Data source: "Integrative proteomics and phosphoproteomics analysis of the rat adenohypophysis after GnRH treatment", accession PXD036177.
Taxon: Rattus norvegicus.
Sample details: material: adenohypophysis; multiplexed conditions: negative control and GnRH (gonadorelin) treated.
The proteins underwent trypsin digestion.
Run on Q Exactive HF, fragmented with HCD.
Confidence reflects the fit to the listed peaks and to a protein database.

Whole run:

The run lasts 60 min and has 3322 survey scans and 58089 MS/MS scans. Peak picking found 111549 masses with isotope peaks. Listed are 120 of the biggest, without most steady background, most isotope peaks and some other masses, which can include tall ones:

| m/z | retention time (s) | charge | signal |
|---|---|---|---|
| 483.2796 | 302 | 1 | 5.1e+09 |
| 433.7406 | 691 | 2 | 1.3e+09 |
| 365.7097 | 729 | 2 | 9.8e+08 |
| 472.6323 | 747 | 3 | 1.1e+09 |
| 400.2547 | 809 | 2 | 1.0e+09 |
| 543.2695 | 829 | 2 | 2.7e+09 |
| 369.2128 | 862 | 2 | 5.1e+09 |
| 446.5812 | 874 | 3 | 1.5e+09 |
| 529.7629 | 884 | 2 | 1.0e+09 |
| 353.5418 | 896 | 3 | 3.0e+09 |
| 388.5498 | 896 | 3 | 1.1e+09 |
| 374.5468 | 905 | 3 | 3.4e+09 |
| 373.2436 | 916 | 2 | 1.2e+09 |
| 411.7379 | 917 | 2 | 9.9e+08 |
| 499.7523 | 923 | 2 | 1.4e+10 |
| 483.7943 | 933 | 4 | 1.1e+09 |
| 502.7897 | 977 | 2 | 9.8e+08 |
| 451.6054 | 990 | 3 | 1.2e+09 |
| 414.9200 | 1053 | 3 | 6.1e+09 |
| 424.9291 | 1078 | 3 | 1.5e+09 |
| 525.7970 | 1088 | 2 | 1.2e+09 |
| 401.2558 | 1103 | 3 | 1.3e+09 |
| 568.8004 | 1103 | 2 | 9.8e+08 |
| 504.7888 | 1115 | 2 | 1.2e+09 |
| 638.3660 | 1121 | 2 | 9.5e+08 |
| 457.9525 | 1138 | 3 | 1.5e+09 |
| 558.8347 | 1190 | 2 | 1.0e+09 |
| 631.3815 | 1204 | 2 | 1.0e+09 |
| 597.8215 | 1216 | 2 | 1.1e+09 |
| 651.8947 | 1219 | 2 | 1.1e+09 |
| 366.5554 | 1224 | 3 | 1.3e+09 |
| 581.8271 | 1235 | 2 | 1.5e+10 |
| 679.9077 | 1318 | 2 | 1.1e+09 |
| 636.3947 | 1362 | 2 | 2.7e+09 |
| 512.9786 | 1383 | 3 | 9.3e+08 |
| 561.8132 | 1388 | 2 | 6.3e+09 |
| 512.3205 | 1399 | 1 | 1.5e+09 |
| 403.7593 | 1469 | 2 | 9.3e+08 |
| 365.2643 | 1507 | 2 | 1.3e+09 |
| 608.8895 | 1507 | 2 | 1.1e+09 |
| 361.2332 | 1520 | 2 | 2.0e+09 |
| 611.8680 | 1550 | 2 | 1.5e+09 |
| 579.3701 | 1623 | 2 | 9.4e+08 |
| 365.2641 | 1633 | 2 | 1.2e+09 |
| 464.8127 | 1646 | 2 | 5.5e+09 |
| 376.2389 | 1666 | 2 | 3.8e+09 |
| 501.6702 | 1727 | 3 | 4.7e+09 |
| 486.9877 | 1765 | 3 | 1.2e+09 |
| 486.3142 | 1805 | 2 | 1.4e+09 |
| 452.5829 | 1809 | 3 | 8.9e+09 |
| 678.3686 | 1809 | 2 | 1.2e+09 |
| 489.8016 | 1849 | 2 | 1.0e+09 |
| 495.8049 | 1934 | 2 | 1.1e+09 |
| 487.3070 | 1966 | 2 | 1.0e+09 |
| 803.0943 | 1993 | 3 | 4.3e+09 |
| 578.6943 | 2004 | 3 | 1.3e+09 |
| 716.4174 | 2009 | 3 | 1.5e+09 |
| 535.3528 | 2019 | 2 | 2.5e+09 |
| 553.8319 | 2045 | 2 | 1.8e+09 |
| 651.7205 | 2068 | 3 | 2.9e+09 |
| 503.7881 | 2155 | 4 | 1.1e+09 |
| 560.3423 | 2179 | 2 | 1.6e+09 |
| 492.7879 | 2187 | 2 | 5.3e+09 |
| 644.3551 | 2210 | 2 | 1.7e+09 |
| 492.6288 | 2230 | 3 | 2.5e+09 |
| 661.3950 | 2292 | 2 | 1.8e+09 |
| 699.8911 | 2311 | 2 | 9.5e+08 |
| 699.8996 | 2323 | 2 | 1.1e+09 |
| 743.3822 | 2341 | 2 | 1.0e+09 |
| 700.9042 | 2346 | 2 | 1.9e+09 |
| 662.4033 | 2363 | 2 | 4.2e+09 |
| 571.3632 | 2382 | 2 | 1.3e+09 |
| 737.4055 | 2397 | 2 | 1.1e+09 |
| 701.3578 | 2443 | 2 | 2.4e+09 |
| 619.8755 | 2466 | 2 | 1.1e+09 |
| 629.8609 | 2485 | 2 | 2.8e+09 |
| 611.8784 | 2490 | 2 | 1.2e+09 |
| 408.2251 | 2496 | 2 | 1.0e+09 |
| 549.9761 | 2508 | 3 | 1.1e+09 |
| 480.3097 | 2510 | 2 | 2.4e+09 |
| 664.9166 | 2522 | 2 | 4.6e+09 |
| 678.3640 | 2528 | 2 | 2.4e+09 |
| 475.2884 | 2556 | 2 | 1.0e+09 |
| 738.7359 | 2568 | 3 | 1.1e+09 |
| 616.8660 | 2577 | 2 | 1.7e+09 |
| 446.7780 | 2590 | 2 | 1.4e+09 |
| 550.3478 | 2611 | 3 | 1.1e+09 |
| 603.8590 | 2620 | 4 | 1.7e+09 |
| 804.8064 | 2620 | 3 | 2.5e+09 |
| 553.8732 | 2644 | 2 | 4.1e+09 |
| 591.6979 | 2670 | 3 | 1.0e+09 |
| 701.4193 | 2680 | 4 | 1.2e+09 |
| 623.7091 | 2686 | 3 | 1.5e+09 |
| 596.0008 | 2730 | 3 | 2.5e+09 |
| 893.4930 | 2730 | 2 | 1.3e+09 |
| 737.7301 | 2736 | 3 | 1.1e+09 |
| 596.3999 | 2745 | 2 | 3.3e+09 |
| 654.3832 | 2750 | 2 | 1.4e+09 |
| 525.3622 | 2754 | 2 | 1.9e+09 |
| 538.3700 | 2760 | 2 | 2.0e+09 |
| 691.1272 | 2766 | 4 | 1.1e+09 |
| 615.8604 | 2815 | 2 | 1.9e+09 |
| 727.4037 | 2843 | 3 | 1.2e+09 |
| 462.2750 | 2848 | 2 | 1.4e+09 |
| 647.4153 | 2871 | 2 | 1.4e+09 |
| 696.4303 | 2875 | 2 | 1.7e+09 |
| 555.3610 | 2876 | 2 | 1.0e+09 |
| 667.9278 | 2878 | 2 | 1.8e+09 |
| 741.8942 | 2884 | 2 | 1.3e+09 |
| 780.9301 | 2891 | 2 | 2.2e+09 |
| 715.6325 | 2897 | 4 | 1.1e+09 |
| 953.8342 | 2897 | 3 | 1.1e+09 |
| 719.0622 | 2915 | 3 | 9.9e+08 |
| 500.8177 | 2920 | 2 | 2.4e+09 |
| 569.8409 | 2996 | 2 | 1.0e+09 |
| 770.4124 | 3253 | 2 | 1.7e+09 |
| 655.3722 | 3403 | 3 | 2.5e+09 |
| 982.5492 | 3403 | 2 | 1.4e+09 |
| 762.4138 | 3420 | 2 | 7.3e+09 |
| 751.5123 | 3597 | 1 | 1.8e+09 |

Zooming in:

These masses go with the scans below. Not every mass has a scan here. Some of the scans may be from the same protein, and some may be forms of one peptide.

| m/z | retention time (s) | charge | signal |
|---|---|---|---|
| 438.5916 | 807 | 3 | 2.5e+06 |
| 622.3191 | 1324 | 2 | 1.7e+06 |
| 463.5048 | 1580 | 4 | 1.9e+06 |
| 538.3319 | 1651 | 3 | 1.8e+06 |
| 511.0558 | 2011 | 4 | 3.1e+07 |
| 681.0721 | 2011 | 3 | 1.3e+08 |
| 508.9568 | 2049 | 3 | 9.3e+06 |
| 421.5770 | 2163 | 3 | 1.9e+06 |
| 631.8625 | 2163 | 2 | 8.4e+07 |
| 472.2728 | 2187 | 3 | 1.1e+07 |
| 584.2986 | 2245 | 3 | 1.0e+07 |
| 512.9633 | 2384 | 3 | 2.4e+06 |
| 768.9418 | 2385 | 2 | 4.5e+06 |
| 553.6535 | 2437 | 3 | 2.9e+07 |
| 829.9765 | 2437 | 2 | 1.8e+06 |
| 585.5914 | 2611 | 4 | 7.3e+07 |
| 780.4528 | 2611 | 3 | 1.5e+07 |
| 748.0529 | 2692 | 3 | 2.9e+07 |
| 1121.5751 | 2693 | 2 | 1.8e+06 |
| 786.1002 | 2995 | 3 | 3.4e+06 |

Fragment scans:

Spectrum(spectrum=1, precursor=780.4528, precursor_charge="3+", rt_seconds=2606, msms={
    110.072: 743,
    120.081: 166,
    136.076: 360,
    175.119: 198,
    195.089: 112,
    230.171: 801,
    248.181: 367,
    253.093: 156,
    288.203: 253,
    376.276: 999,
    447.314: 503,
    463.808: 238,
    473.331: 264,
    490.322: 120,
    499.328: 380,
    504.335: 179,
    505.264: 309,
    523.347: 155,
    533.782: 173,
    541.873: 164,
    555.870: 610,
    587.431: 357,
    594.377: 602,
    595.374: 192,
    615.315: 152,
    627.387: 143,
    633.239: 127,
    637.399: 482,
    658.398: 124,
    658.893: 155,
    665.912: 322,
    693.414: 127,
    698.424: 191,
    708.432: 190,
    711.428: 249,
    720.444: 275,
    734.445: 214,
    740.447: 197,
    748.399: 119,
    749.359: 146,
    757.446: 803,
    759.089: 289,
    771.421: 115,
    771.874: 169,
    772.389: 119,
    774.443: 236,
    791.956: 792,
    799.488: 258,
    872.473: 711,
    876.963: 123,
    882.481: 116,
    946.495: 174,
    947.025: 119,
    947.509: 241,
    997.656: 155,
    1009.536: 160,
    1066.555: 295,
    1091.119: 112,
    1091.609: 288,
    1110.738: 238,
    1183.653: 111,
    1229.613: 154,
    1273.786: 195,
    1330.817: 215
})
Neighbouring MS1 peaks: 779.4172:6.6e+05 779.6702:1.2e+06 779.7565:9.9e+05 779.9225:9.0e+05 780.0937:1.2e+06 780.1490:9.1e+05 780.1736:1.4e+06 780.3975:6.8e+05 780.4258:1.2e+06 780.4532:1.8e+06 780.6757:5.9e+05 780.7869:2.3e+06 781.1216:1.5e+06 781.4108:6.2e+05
Annotation:
- y1, 376.276
- y2, 447.314
- y3, 594.377
- y4, 757.446
- y5, 872.473
- y6, 1009.536
- y6^2, 505.264
- y7, 1066.555
- y7^2, 533.782
- y8, 1229.613
- y8^2, 615.315
- y13^2, 876.963
- b1, 587.431
- b4^2, 463.808
- b5, 997.656
- b5^2, 499.328
- b6, 1110.738
- b6^2, 555.870
- b7, 1273.786
- b7^2, 637.399
- b8, 1330.817
- b8^2, 665.912
- b9^2, 734.445
- b10^2, 791.956
- b12^2, 947.025
- b5-H2O^2, 490.322
- prec-H2O^3, 774.443
- int GH, 195.089
- int HD, 253.093
- Imm-H, 110.072
- Imm-F, 120.081
- Imm-Y, 136.076
- whole tag, 230.171
Peptide matches:
- (+229.16)-K(+229.16)PLEALYGHDYFAK(+229.16) (confidence 99%)

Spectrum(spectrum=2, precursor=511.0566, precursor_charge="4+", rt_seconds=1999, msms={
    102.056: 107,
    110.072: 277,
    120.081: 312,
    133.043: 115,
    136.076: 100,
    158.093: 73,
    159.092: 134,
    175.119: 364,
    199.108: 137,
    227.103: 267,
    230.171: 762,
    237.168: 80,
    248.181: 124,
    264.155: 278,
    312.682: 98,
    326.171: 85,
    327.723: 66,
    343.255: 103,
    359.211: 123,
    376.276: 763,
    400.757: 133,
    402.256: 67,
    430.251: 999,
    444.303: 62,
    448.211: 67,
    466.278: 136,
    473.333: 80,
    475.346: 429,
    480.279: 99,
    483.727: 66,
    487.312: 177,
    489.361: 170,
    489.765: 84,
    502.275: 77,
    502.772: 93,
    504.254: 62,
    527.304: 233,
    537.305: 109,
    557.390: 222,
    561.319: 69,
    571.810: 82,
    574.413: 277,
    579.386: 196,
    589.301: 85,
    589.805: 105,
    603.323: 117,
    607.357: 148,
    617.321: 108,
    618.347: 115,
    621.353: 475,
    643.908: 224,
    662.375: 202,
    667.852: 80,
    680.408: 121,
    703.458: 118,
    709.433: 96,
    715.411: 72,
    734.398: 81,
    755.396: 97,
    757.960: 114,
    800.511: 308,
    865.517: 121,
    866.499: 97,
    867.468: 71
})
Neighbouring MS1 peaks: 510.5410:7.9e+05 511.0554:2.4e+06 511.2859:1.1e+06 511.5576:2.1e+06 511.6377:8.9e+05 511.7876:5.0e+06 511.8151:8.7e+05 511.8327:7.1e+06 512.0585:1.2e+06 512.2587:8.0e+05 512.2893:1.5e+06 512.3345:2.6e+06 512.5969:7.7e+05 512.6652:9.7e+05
Annotation:
- y1, 376.276
- y2, 475.346
- y3, 574.413
- y4, 703.458
- y5, 800.511
- y5^2, 400.757
- y6^2, 579.386
- y7^2, 643.908
- y8^2, 709.433
- y9^2, 757.960
- b1, 359.211
- b2, 430.251
- b3, 527.304
- b5, 755.396
- b7^2, 621.353
- b9^2, 734.398
- y3-NH3, 557.390
- a2, 402.256
- int PE-CO, 199.108
- int PE, 227.103
- int PEV, 326.171
- int EK(+229.16), 487.312
- int MEK(+229.16), 618.347
- Imm-E, 102.056
- whole tag, 230.171
Peptide matches:
- (+229.16)-EAPPMEK(+229.16)PEVVK(+229.16) (confidence 99%)

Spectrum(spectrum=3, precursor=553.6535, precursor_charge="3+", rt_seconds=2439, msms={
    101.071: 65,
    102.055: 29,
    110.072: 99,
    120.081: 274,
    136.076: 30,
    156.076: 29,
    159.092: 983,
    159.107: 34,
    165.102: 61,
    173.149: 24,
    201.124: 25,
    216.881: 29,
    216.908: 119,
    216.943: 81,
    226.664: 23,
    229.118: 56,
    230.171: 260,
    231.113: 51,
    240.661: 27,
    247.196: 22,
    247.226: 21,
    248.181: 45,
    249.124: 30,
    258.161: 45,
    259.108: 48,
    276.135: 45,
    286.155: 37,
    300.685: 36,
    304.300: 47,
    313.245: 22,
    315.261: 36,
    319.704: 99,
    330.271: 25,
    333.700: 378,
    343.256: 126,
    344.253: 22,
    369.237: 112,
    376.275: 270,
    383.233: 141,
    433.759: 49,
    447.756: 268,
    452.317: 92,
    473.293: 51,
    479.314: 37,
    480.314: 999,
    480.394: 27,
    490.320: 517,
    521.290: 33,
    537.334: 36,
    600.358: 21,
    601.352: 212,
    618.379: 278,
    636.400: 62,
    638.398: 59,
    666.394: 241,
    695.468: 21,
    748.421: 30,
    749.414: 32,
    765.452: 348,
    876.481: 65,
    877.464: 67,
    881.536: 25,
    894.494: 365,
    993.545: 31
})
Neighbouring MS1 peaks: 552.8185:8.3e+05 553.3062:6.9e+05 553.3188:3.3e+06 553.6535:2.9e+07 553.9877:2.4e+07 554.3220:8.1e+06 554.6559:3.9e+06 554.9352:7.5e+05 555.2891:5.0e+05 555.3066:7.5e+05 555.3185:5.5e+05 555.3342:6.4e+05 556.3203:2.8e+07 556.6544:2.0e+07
Annotation:
- y1, 376.275
- y2, 490.320
- y3, 618.379
- y6, 993.545
- b1, 343.256
- b2, 480.314
- b2^2, 240.661
- b3, 666.394
- b3^2, 333.700
- b4, 765.452
- b4^2, 383.233
- b5, 894.494
- b5^2, 447.756
- b6^2, 521.290
- y2-NH3, 473.293
- y3-NH3, 601.352
- y4-NH3, 748.421
- y5-NH3, 877.464
- a1, 315.261
- a2, 452.317
- a3, 638.398
- int VE-CO, 201.124
- int VE, 229.118
- int WV-CO, 258.161
- int FQ, 276.135
- int WV, 286.155
- Imm-Q, 101.071
- Imm-E, 102.055
- Imm-H, 110.072
- Imm-F, 120.081
- Imm-W, 159.092
- whole tag, 230.171
Peptide matches:
- (+229.16)-LHWVEFQNK(+229.16) (confidence 99%)

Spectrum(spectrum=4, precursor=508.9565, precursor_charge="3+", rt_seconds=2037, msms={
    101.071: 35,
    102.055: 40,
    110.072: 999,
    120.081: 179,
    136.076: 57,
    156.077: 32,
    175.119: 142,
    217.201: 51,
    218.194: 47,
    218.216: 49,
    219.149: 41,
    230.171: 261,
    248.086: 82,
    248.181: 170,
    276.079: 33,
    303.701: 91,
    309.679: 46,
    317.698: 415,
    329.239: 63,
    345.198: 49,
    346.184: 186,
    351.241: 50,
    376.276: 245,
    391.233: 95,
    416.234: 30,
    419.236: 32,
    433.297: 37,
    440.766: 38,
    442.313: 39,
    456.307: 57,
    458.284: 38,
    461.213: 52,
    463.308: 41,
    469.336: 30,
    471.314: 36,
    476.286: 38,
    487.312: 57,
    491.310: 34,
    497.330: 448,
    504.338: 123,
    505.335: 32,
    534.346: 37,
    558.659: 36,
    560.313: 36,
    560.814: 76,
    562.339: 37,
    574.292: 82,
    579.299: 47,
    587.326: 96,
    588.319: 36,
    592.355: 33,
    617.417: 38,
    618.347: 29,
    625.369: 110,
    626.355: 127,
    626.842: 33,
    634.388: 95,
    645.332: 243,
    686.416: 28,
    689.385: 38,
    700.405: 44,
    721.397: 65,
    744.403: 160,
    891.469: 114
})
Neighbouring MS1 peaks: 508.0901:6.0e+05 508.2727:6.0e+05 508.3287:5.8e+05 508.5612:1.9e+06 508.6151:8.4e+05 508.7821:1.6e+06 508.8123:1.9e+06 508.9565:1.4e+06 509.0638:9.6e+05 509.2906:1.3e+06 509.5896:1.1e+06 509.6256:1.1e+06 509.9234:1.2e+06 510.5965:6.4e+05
Annotation:
- y1, 175.119
- y3, 346.184
- y4, 461.213
- y5, 574.292
- y6, 645.332
- y7, 744.403
- y8, 891.469
- b1, 329.239
- b3, 497.330
- b4, 634.388
- b4^2, 317.698
- b5^2, 391.233
- b6^2, 440.766
- b7^2, 476.286
- a3, 469.336
- Imm-H, 110.072
- Imm-F, 120.081
- whole tag, 230.171
Peptide matches:
- (+229.16)-VPAHFVALN(+0.98)GNR (confidence 98%)

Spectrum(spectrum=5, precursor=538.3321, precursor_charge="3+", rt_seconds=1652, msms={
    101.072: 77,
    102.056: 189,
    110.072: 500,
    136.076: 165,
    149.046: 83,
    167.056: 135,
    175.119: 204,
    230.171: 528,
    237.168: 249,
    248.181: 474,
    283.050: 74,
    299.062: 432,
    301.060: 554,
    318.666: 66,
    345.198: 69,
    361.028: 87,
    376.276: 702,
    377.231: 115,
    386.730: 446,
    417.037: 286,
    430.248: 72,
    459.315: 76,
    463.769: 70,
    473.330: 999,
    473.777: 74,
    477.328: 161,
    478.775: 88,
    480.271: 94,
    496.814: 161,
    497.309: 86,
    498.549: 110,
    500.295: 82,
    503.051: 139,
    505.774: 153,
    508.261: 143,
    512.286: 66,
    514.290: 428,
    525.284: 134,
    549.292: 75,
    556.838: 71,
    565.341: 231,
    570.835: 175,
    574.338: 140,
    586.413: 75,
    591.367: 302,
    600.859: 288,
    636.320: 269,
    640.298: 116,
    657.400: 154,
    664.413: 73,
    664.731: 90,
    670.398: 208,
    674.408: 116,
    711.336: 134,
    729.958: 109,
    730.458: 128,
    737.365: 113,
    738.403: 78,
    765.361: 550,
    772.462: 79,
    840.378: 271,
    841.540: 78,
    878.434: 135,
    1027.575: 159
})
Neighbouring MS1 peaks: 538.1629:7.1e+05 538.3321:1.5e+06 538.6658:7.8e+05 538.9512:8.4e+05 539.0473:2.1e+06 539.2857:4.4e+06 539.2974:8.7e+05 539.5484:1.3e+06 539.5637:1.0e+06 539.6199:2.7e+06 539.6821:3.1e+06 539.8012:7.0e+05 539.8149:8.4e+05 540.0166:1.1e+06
Annotation:
- y1, 376.276
- y2, 473.330
- y2^2, 237.168
- y3, 586.413
- y6, 841.540
- b5, 772.462
- b5^2, 386.730
- b6^2, 430.248
- b7^2, 478.775
- b8, 1027.575
- b8^2, 514.290
- b9^2, 570.835
- b8-NH3^2, 505.774
- whole tag, 230.171
Peptide matches:
- (+229.16)-RLASDSPALPK(+229.16) (confidence 99%)

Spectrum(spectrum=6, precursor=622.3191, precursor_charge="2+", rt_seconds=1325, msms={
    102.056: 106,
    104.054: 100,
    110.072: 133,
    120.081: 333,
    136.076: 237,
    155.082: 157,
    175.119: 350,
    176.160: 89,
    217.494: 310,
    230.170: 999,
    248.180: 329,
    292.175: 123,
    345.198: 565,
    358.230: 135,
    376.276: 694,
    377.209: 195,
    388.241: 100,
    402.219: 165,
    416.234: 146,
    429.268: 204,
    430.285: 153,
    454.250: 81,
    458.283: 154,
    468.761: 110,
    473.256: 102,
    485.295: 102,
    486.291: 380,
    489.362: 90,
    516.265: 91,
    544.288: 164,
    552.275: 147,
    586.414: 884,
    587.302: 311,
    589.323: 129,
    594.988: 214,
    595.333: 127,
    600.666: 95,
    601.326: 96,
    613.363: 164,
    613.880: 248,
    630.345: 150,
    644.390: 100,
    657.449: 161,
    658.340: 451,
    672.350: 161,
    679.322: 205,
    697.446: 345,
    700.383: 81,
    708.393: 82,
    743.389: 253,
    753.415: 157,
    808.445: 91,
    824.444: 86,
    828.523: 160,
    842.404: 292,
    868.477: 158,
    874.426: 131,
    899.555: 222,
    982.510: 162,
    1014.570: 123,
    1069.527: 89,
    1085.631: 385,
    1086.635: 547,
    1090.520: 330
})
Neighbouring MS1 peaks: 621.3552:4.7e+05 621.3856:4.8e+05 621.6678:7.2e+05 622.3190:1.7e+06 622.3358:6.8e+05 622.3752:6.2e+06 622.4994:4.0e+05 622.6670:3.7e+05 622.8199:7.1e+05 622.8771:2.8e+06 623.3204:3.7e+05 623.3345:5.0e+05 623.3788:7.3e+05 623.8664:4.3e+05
Annotation:
- y1, 175.119
- b2, 402.219
- b3, 516.265
- b4, 679.322
- b5, 842.404
- b7, 1069.527
- Imm-Y, 136.076
- whole tag, 230.170
Peptide matches:
- (+229.16)-GDNYYLNR (confidence 90%)
Likely interfering peptide: (+229.16)-DAGNAPLK(+229.16) (2+), giving y1 376.276, b2 416.234, b3 473.256, y2 489.362, y3 586.414, b4 587.302, y4 657.449, b5 658.340, b7 868.477, y7 899.555

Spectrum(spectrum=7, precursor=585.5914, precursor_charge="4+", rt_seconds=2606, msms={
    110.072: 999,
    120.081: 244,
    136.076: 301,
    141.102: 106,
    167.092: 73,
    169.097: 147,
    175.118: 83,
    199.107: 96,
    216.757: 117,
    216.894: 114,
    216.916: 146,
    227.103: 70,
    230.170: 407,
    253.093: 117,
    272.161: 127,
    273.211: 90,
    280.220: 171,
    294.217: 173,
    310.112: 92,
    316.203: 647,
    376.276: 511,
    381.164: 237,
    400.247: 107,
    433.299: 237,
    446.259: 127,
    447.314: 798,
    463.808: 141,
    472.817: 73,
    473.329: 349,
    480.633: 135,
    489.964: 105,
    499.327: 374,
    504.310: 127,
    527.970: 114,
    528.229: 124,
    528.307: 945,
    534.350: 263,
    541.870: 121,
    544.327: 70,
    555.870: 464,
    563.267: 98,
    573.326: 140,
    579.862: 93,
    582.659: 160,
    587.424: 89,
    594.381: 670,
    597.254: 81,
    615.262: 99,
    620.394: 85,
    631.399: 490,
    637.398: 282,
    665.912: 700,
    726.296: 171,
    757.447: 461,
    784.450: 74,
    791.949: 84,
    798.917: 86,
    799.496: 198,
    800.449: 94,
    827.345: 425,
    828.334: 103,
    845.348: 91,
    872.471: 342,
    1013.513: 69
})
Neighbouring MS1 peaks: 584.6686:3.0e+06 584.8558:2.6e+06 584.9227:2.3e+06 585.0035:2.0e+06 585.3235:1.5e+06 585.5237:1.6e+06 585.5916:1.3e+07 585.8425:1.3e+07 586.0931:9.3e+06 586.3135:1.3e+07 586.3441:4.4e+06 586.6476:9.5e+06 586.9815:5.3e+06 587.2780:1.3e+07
The same neutral mass as scan 1, in a different charge state and at about the same time. The peaks in common include that scan's b7^2, b8^2, b10^2, y1, y2, y3, y4 and y5.
Annotation:
- y1, 376.276
- y2, 447.314
- y3, 594.381
- y4, 757.447
- y5, 872.471
- b1, 587.424
- b1^2, 294.217
- b4^2, 463.808
- b5^2, 499.327
- b6^2, 555.870
- b7^2, 637.398
- b8^2, 665.912
- b9^3, 489.964
- b10^2, 791.949
- b10^3, 528.307
- b11^3, 582.659
- int HD, 253.093
- int GHD, 310.112
- Imm-H, 110.072
- Imm-F, 120.081
- Imm-Y, 136.076
- whole tag, 230.170
Peptide matches:
- (+229.16)-K(+229.16)PLEALYGHDYFAK(+229.16) (confidence 99%)

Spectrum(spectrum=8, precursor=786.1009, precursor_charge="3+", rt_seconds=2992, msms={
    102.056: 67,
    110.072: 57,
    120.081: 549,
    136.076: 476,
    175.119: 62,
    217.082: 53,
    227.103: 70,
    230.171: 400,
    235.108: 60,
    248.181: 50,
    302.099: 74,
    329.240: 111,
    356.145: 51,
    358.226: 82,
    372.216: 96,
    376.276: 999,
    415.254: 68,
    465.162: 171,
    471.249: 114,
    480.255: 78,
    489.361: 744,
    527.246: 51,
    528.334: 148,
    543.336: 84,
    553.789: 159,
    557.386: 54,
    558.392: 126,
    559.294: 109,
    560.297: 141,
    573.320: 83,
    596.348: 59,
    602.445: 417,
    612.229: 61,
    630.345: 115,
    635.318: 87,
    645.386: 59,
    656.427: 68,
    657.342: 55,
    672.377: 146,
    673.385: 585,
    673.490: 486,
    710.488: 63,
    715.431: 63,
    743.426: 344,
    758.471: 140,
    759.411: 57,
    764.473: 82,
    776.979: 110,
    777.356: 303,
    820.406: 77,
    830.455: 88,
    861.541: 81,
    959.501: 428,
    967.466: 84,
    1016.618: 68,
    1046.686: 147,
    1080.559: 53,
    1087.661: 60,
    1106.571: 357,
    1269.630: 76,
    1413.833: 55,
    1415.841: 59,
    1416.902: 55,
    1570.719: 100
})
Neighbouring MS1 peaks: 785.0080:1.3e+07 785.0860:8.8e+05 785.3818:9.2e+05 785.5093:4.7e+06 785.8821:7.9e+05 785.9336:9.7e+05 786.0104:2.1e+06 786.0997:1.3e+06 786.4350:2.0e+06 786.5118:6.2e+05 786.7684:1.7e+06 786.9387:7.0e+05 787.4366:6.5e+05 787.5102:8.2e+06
Annotation:
- y1, 376.276
- y2, 489.361
- y3, 602.445
- y4, 673.490
- y7, 1016.618
- y8, 1087.661
- b1, 358.226
- b3, 573.320
- b4, 630.345
- b5, 743.426
- b6, 830.455
- b7, 959.501
- b8, 1106.571
- b9, 1269.630
- b12, 1570.719
- a5, 715.431
- int SE, 217.082
- int YA, 235.108
- int ADD, 302.099
- int YADD, 465.162
- Imm-E, 102.056
- Imm-F, 120.081
- Imm-Y, 136.076
- whole tag, 230.171
Peptide matches:
- (+229.16)-QSQGISEFYADDIALLK(+229.16) (confidence 99%)

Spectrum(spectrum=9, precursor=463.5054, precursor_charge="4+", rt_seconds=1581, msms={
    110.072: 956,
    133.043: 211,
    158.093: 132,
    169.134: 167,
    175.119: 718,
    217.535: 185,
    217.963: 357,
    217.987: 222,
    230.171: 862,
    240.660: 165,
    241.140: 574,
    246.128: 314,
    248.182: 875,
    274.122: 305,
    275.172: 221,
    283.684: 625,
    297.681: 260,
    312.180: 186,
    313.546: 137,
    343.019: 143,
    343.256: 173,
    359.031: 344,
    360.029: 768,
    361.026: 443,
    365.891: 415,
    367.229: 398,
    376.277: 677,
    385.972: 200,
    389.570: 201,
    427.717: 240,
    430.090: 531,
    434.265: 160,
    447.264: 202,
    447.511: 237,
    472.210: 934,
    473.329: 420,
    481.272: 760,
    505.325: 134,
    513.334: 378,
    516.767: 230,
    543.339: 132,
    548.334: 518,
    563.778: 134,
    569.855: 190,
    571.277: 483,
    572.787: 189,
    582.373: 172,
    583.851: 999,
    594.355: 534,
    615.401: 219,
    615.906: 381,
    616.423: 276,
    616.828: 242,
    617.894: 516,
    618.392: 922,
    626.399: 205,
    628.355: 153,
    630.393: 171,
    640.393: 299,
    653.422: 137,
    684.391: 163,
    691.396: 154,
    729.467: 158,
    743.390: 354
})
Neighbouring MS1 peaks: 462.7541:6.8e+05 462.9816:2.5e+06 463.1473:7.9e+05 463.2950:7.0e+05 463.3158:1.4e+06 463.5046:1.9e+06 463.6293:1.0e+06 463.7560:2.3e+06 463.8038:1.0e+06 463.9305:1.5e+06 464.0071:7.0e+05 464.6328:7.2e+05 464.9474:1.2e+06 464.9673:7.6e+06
Annotation:
- y1, 376.277
- y2, 513.334
- y3, 628.355
- y4, 743.390
- y7^2, 572.787
- b1, 367.229
- b2, 481.272
- b2^2, 241.140
- b3, 594.355
- b3^2, 297.681
- y5-NH3^2, 427.717
- y7-H2O^2, 563.778
- Imm-H, 110.072
- Imm-C(cam), 133.043
- whole tag, 230.171
Peptide matches:
- (+229.16)-HNIIC(+57.02)LQN(+0.98)DHK(+229.16) (confidence 98%)

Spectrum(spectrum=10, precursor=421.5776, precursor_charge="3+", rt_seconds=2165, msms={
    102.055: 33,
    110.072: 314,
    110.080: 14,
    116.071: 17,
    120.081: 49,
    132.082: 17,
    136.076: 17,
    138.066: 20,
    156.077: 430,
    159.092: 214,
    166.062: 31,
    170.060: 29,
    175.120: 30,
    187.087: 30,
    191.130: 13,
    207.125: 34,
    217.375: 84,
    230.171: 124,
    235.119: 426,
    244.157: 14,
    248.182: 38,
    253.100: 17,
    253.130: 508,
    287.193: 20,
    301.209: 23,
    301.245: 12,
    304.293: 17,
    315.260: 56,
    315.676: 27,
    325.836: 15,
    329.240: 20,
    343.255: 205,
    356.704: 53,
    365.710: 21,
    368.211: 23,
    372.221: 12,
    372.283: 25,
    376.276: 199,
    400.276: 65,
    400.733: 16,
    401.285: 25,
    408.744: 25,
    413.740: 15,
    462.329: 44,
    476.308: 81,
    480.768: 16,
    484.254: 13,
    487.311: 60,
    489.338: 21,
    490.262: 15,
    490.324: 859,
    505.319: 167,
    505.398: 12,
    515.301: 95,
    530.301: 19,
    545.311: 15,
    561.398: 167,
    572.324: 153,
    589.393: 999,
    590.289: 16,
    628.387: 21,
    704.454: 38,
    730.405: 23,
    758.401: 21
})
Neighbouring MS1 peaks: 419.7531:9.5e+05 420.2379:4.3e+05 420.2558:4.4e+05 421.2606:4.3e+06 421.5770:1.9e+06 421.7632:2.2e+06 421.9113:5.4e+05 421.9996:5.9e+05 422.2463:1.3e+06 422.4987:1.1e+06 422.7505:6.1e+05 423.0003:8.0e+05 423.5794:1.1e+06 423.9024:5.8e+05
Annotation:
- y1, 376.276
- y2, 505.319
- b1, 287.193
- b2, 400.276
- b3, 515.301
- b4, 572.324
- b5, 758.401
- y2-H2O^2, 244.157
- y4-H2O, 730.405
- y4-H2O^2, 365.710
- a2, 372.283
- a3, 487.311
- Imm-E, 102.055
- Imm-W, 159.092
- whole tag, 230.171
Peptide matches:
- (+229.16)-GLDGWEK(+229.16) (confidence 98%)

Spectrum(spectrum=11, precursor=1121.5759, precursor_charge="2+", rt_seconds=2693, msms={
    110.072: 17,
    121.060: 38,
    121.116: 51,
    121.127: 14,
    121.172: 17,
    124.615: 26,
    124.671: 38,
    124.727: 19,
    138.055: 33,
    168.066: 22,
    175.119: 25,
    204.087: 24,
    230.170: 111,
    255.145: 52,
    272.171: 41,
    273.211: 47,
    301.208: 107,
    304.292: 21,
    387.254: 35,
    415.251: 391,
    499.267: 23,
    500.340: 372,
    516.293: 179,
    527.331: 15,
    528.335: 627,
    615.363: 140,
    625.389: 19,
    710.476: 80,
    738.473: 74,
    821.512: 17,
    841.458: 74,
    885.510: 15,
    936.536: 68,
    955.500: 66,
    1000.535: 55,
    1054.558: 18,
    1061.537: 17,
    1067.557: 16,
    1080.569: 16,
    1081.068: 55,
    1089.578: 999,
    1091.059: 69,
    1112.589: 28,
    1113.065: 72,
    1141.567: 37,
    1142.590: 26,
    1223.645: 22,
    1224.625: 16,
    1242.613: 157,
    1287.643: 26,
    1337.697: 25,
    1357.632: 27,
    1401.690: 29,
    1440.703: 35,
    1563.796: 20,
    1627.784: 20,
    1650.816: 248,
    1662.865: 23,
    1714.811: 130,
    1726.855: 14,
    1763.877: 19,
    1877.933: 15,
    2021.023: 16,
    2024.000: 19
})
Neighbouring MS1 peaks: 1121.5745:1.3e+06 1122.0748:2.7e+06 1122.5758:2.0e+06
Annotation:
- y1, 175.119
- y2, 272.171
- y4, 516.293
- y5, 615.363
- y7, 841.458
- y8, 955.500
- y10, 1141.567
- y11, 1242.613
- y12, 1357.632
- y15, 1714.811
- b1, 301.208
- b2, 415.251
- b3, 528.335
- b4, 625.389
- b5, 738.473
- b6, 885.510
- b7, 1000.535
- b10, 1287.643
- b11, 1401.690
- b13, 1627.784
- b14, 1726.855
- y2-NH3, 255.145
- y4-NH3, 499.267
- y15-CH4SO, 1650.816
- y17-CH4SO, 1877.933
- b6-CH4SO, 821.512
- b7-CH4SO, 936.536
- b10-CH4SO, 1223.645
- b11-CH4SO, 1337.697
- b13-CH4SO, 1563.796
- b14-CH4SO, 1662.865
- a1, 273.211
- a2, 387.254
- a3, 500.340
- a5, 710.476
- prec-CH4SO^2, 1089.578
- prec-NH3^2, 1113.065
- whole tag, 230.170
Peptide matches:
- (+229.16)-ANIPIM(+15.99)DTGENPEVPFPR (confidence 99%)

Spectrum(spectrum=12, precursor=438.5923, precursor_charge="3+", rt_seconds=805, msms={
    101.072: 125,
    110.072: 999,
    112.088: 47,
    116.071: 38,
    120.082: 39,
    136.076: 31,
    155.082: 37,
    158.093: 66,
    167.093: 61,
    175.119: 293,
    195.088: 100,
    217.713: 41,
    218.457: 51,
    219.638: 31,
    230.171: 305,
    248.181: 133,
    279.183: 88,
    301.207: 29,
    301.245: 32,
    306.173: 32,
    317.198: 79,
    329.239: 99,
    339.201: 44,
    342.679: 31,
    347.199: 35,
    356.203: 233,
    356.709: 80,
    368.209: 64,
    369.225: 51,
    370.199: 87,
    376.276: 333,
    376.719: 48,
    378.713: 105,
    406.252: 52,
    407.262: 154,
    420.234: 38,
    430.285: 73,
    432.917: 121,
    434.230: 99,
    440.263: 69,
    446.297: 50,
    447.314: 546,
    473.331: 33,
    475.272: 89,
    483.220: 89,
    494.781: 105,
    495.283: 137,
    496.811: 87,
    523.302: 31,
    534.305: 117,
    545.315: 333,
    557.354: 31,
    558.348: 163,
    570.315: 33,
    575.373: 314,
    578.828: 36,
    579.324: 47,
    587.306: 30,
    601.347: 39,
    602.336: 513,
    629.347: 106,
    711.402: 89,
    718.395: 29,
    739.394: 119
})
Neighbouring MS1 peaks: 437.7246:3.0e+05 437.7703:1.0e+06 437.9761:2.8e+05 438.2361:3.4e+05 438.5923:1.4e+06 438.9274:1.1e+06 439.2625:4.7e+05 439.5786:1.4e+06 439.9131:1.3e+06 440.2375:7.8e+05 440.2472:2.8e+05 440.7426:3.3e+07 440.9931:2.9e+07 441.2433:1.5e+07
Annotation:
- y1, 376.276
- y2, 447.314
- y3, 575.373
- b1, 317.198
- b2, 430.285
- b3, 545.315
- b4, 602.336
- b5, 739.394
- b5^2, 370.199
- b6^2, 434.230
- y3-NH3, 558.348
- y5-NH3^2, 376.719
- a5, 711.402
- prec-NH3^3, 432.917
- int GH-CO, 167.093
- int GH, 195.088
- Imm-Q, 101.072
- Imm-H, 110.072
- whole tag, 230.171
Peptide matches:
- (+229.16)-SIN(+0.98)GHQAK(+229.16) (confidence 99%)

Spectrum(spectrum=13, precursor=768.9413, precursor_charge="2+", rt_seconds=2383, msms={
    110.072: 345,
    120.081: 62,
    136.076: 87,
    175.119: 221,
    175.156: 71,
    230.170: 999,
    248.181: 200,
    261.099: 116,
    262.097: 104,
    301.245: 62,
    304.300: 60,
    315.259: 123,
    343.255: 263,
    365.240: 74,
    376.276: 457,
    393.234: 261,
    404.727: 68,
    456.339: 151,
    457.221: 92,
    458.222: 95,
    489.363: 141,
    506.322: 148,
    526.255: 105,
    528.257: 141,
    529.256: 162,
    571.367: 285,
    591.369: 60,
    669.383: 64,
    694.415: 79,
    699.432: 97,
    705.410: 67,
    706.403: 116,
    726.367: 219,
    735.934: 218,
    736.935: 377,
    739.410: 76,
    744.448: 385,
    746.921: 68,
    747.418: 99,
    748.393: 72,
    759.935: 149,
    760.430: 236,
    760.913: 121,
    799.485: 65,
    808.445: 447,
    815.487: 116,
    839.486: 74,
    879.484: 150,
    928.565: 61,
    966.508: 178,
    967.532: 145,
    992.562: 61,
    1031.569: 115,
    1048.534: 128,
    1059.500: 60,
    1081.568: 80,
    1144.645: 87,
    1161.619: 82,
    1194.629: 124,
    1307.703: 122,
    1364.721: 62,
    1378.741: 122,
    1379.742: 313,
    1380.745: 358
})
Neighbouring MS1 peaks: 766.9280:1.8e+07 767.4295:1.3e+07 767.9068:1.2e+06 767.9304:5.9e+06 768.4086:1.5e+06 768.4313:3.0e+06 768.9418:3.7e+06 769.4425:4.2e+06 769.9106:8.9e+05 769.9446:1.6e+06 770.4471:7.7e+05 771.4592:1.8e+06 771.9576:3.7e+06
Annotation:
- y1, 376.276
- y2, 489.363
- y6, 966.508
- y8, 1194.629
- b1, 343.255
- b2, 456.339
- b3, 571.367
- a1, 315.259
- prec-H2O^2, 759.935
- prec-NH3^2, 760.430
- whole tag, 230.170
Peptide matches:
- (+229.16)-LLDC(+57.02)STEIK(+229.16) (confidence 99%)

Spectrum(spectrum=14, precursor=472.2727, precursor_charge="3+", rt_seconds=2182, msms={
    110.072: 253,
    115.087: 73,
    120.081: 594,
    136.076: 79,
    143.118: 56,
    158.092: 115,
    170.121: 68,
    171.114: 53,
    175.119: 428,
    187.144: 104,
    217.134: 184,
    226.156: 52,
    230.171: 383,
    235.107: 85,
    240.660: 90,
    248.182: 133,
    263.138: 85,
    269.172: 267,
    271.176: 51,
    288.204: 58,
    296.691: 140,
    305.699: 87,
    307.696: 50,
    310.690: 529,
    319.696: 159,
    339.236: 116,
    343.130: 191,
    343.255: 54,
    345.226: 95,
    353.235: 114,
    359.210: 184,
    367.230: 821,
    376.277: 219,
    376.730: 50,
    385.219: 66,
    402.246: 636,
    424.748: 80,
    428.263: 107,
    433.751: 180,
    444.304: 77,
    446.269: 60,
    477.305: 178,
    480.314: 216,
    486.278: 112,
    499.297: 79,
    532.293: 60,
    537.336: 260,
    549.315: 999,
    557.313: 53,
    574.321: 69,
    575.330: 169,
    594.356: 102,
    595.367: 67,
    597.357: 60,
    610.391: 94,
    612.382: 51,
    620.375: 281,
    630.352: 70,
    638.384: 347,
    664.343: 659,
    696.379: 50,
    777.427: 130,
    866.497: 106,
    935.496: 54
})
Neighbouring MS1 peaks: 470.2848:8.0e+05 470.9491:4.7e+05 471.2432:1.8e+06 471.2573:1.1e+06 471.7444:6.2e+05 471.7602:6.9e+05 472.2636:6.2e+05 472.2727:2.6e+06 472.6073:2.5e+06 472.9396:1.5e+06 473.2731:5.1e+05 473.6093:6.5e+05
Annotation:
- y1, 175.119
- y2, 288.204
- y3, 345.226
- y4, 402.246
- y5, 549.315
- y6, 664.343
- y7, 777.427
- y9, 935.496
- b1, 367.230
- b2, 480.314
- b2^2, 240.660
- b3, 537.336
- b3^2, 269.172
- b4, 638.384
- b4^2, 319.696
- b6, 866.497
- b6^2, 433.751
- y1-NH3, 158.092
- y2-NH3, 271.176
- y4-NH3, 385.219
- y5-NH3, 532.293
- b4-H2O, 620.375
- b4-H2O^2, 310.690
- b6-H2O^2, 424.748
- a1, 339.236
- a4, 610.391
- int LG-CO, 143.118
- int LG, 171.114
- Imm-H, 110.072
- Imm-F, 120.081
- whole tag, 230.171
Peptide matches:
- (+229.16)-HLGTLN(+0.98)FGGIR (confidence 99%)

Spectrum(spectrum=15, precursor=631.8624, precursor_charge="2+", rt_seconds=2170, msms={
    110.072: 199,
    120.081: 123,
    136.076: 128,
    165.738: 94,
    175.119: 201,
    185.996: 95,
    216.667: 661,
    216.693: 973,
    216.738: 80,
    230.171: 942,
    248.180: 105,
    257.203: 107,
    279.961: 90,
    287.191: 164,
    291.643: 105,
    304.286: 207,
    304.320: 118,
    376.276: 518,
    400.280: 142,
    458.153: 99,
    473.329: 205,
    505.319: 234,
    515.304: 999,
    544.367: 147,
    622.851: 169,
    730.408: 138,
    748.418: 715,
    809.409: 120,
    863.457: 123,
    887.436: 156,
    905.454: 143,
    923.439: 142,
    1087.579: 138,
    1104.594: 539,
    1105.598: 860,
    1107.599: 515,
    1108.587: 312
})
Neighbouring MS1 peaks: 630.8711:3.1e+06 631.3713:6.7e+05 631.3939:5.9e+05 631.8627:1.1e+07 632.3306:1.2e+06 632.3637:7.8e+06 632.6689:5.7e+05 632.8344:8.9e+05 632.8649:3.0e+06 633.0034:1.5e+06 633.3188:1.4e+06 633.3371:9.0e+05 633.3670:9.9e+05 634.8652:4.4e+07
Same neutral mass as scan 10, at another charge and at about the same time. The peaks in common include scan 10's b1, b2, b3, y1 and y2.
Annotation:
- y1, 376.276
- y2, 505.319
- y4, 748.418
- y5, 863.457
- b1, 287.191
- b2, 400.280
- b3, 515.304
- b6, 887.436
- y4-H2O, 730.408
- prec-H2O^2, 622.851
- whole tag, 230.171
Peptide matches:
- (+229.16)-GLDGWEK(+229.16) (confidence 95%)

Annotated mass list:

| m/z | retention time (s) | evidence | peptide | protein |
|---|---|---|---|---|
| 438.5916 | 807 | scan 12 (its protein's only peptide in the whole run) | (+229.16)-SIN(+0.98)GHQAK(+229.16) | Timp2 (rests on one peptide) |
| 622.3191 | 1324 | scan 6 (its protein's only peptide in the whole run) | (+229.16)-GDNYYLNR | Fars2 (rests on one peptide) |
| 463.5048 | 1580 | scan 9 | (+229.16)-HNIIC(+57.02)LQN(+0.98)DHK(+229.16) | Psmd9 |
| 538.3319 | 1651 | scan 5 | (+229.16)-RLASDSPALPK(+229.16) | Psmd9 |
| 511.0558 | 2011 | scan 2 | (+229.16)-EAPPMEK(+229.16)PEVVK(+229.16) | Rps15 |
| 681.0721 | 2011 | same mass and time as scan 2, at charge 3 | (+229.16)-EAPPMEK(+229.16)PEVVK(+229.16) | Rps15 |
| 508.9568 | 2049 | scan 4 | (+229.16)-VPAHFVALN(+0.98)GNR | Complement C2 (Q7TP05) |
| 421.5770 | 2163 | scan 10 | (+229.16)-GLDGWEK(+229.16) | Adss2 |
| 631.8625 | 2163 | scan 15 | (+229.16)-GLDGWEK(+229.16) | Adss2 |
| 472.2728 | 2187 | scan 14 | (+229.16)-HLGTLN(+0.98)FGGIR | Atp6v0a1 |
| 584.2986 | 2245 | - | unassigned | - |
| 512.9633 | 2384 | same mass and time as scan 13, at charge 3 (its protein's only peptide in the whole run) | (+229.16)-LLDC(+57.02)STEIK(+229.16) | Usp25 (rests on one peptide) |
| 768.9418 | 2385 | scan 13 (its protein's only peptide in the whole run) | (+229.16)-LLDC(+57.02)STEIK(+229.16) | Usp25 (rests on one peptide) |
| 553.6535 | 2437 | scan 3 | (+229.16)-LHWVEFQNK(+229.16) | Atp6v0a1 |
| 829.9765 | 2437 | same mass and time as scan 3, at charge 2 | (+229.16)-LHWVEFQNK(+229.16) | Atp6v0a1 |
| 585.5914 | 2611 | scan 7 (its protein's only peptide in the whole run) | (+229.16)-K(+229.16)PLEALYGHDYFAK(+229.16) | Bphl (rests on one peptide) |
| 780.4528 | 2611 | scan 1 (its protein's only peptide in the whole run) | (+229.16)-K(+229.16)PLEALYGHDYFAK(+229.16) | Bphl (rests on one peptide) |
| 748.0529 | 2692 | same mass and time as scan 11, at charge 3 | (+229.16)-ANIPIM(+15.99)DTGENPEVPFPR | Atp6v0a1 |
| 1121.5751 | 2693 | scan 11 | (+229.16)-ANIPIM(+15.99)DTGENPEVPFPR | Atp6v0a1 |
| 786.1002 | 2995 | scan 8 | (+229.16)-QSQGISEFYADDIALLK(+229.16) | Complement C2 (Q7TP05) |

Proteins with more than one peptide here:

- Scans 3, 11 and 14: 3 peptides of V-type proton ATPase 116 kDa subunit a 1 (Atp6v0a1, P25286). These scans cover residues 75-92, 668-678 and 806-814 of its 838 residues.
- Scans 4 and 8: 2 peptides of Complement C2 (Q7TP05). These scans cover residues 322-338 and 385-396 of its 1116 residues.
- Scans 5 and 9: 2 peptides of 26S proteasome non-ATPase regulatory subunit 9 (Psmd9, Q9WTV5). These scans cover residues 77-87 and 123-133 of its 222 residues.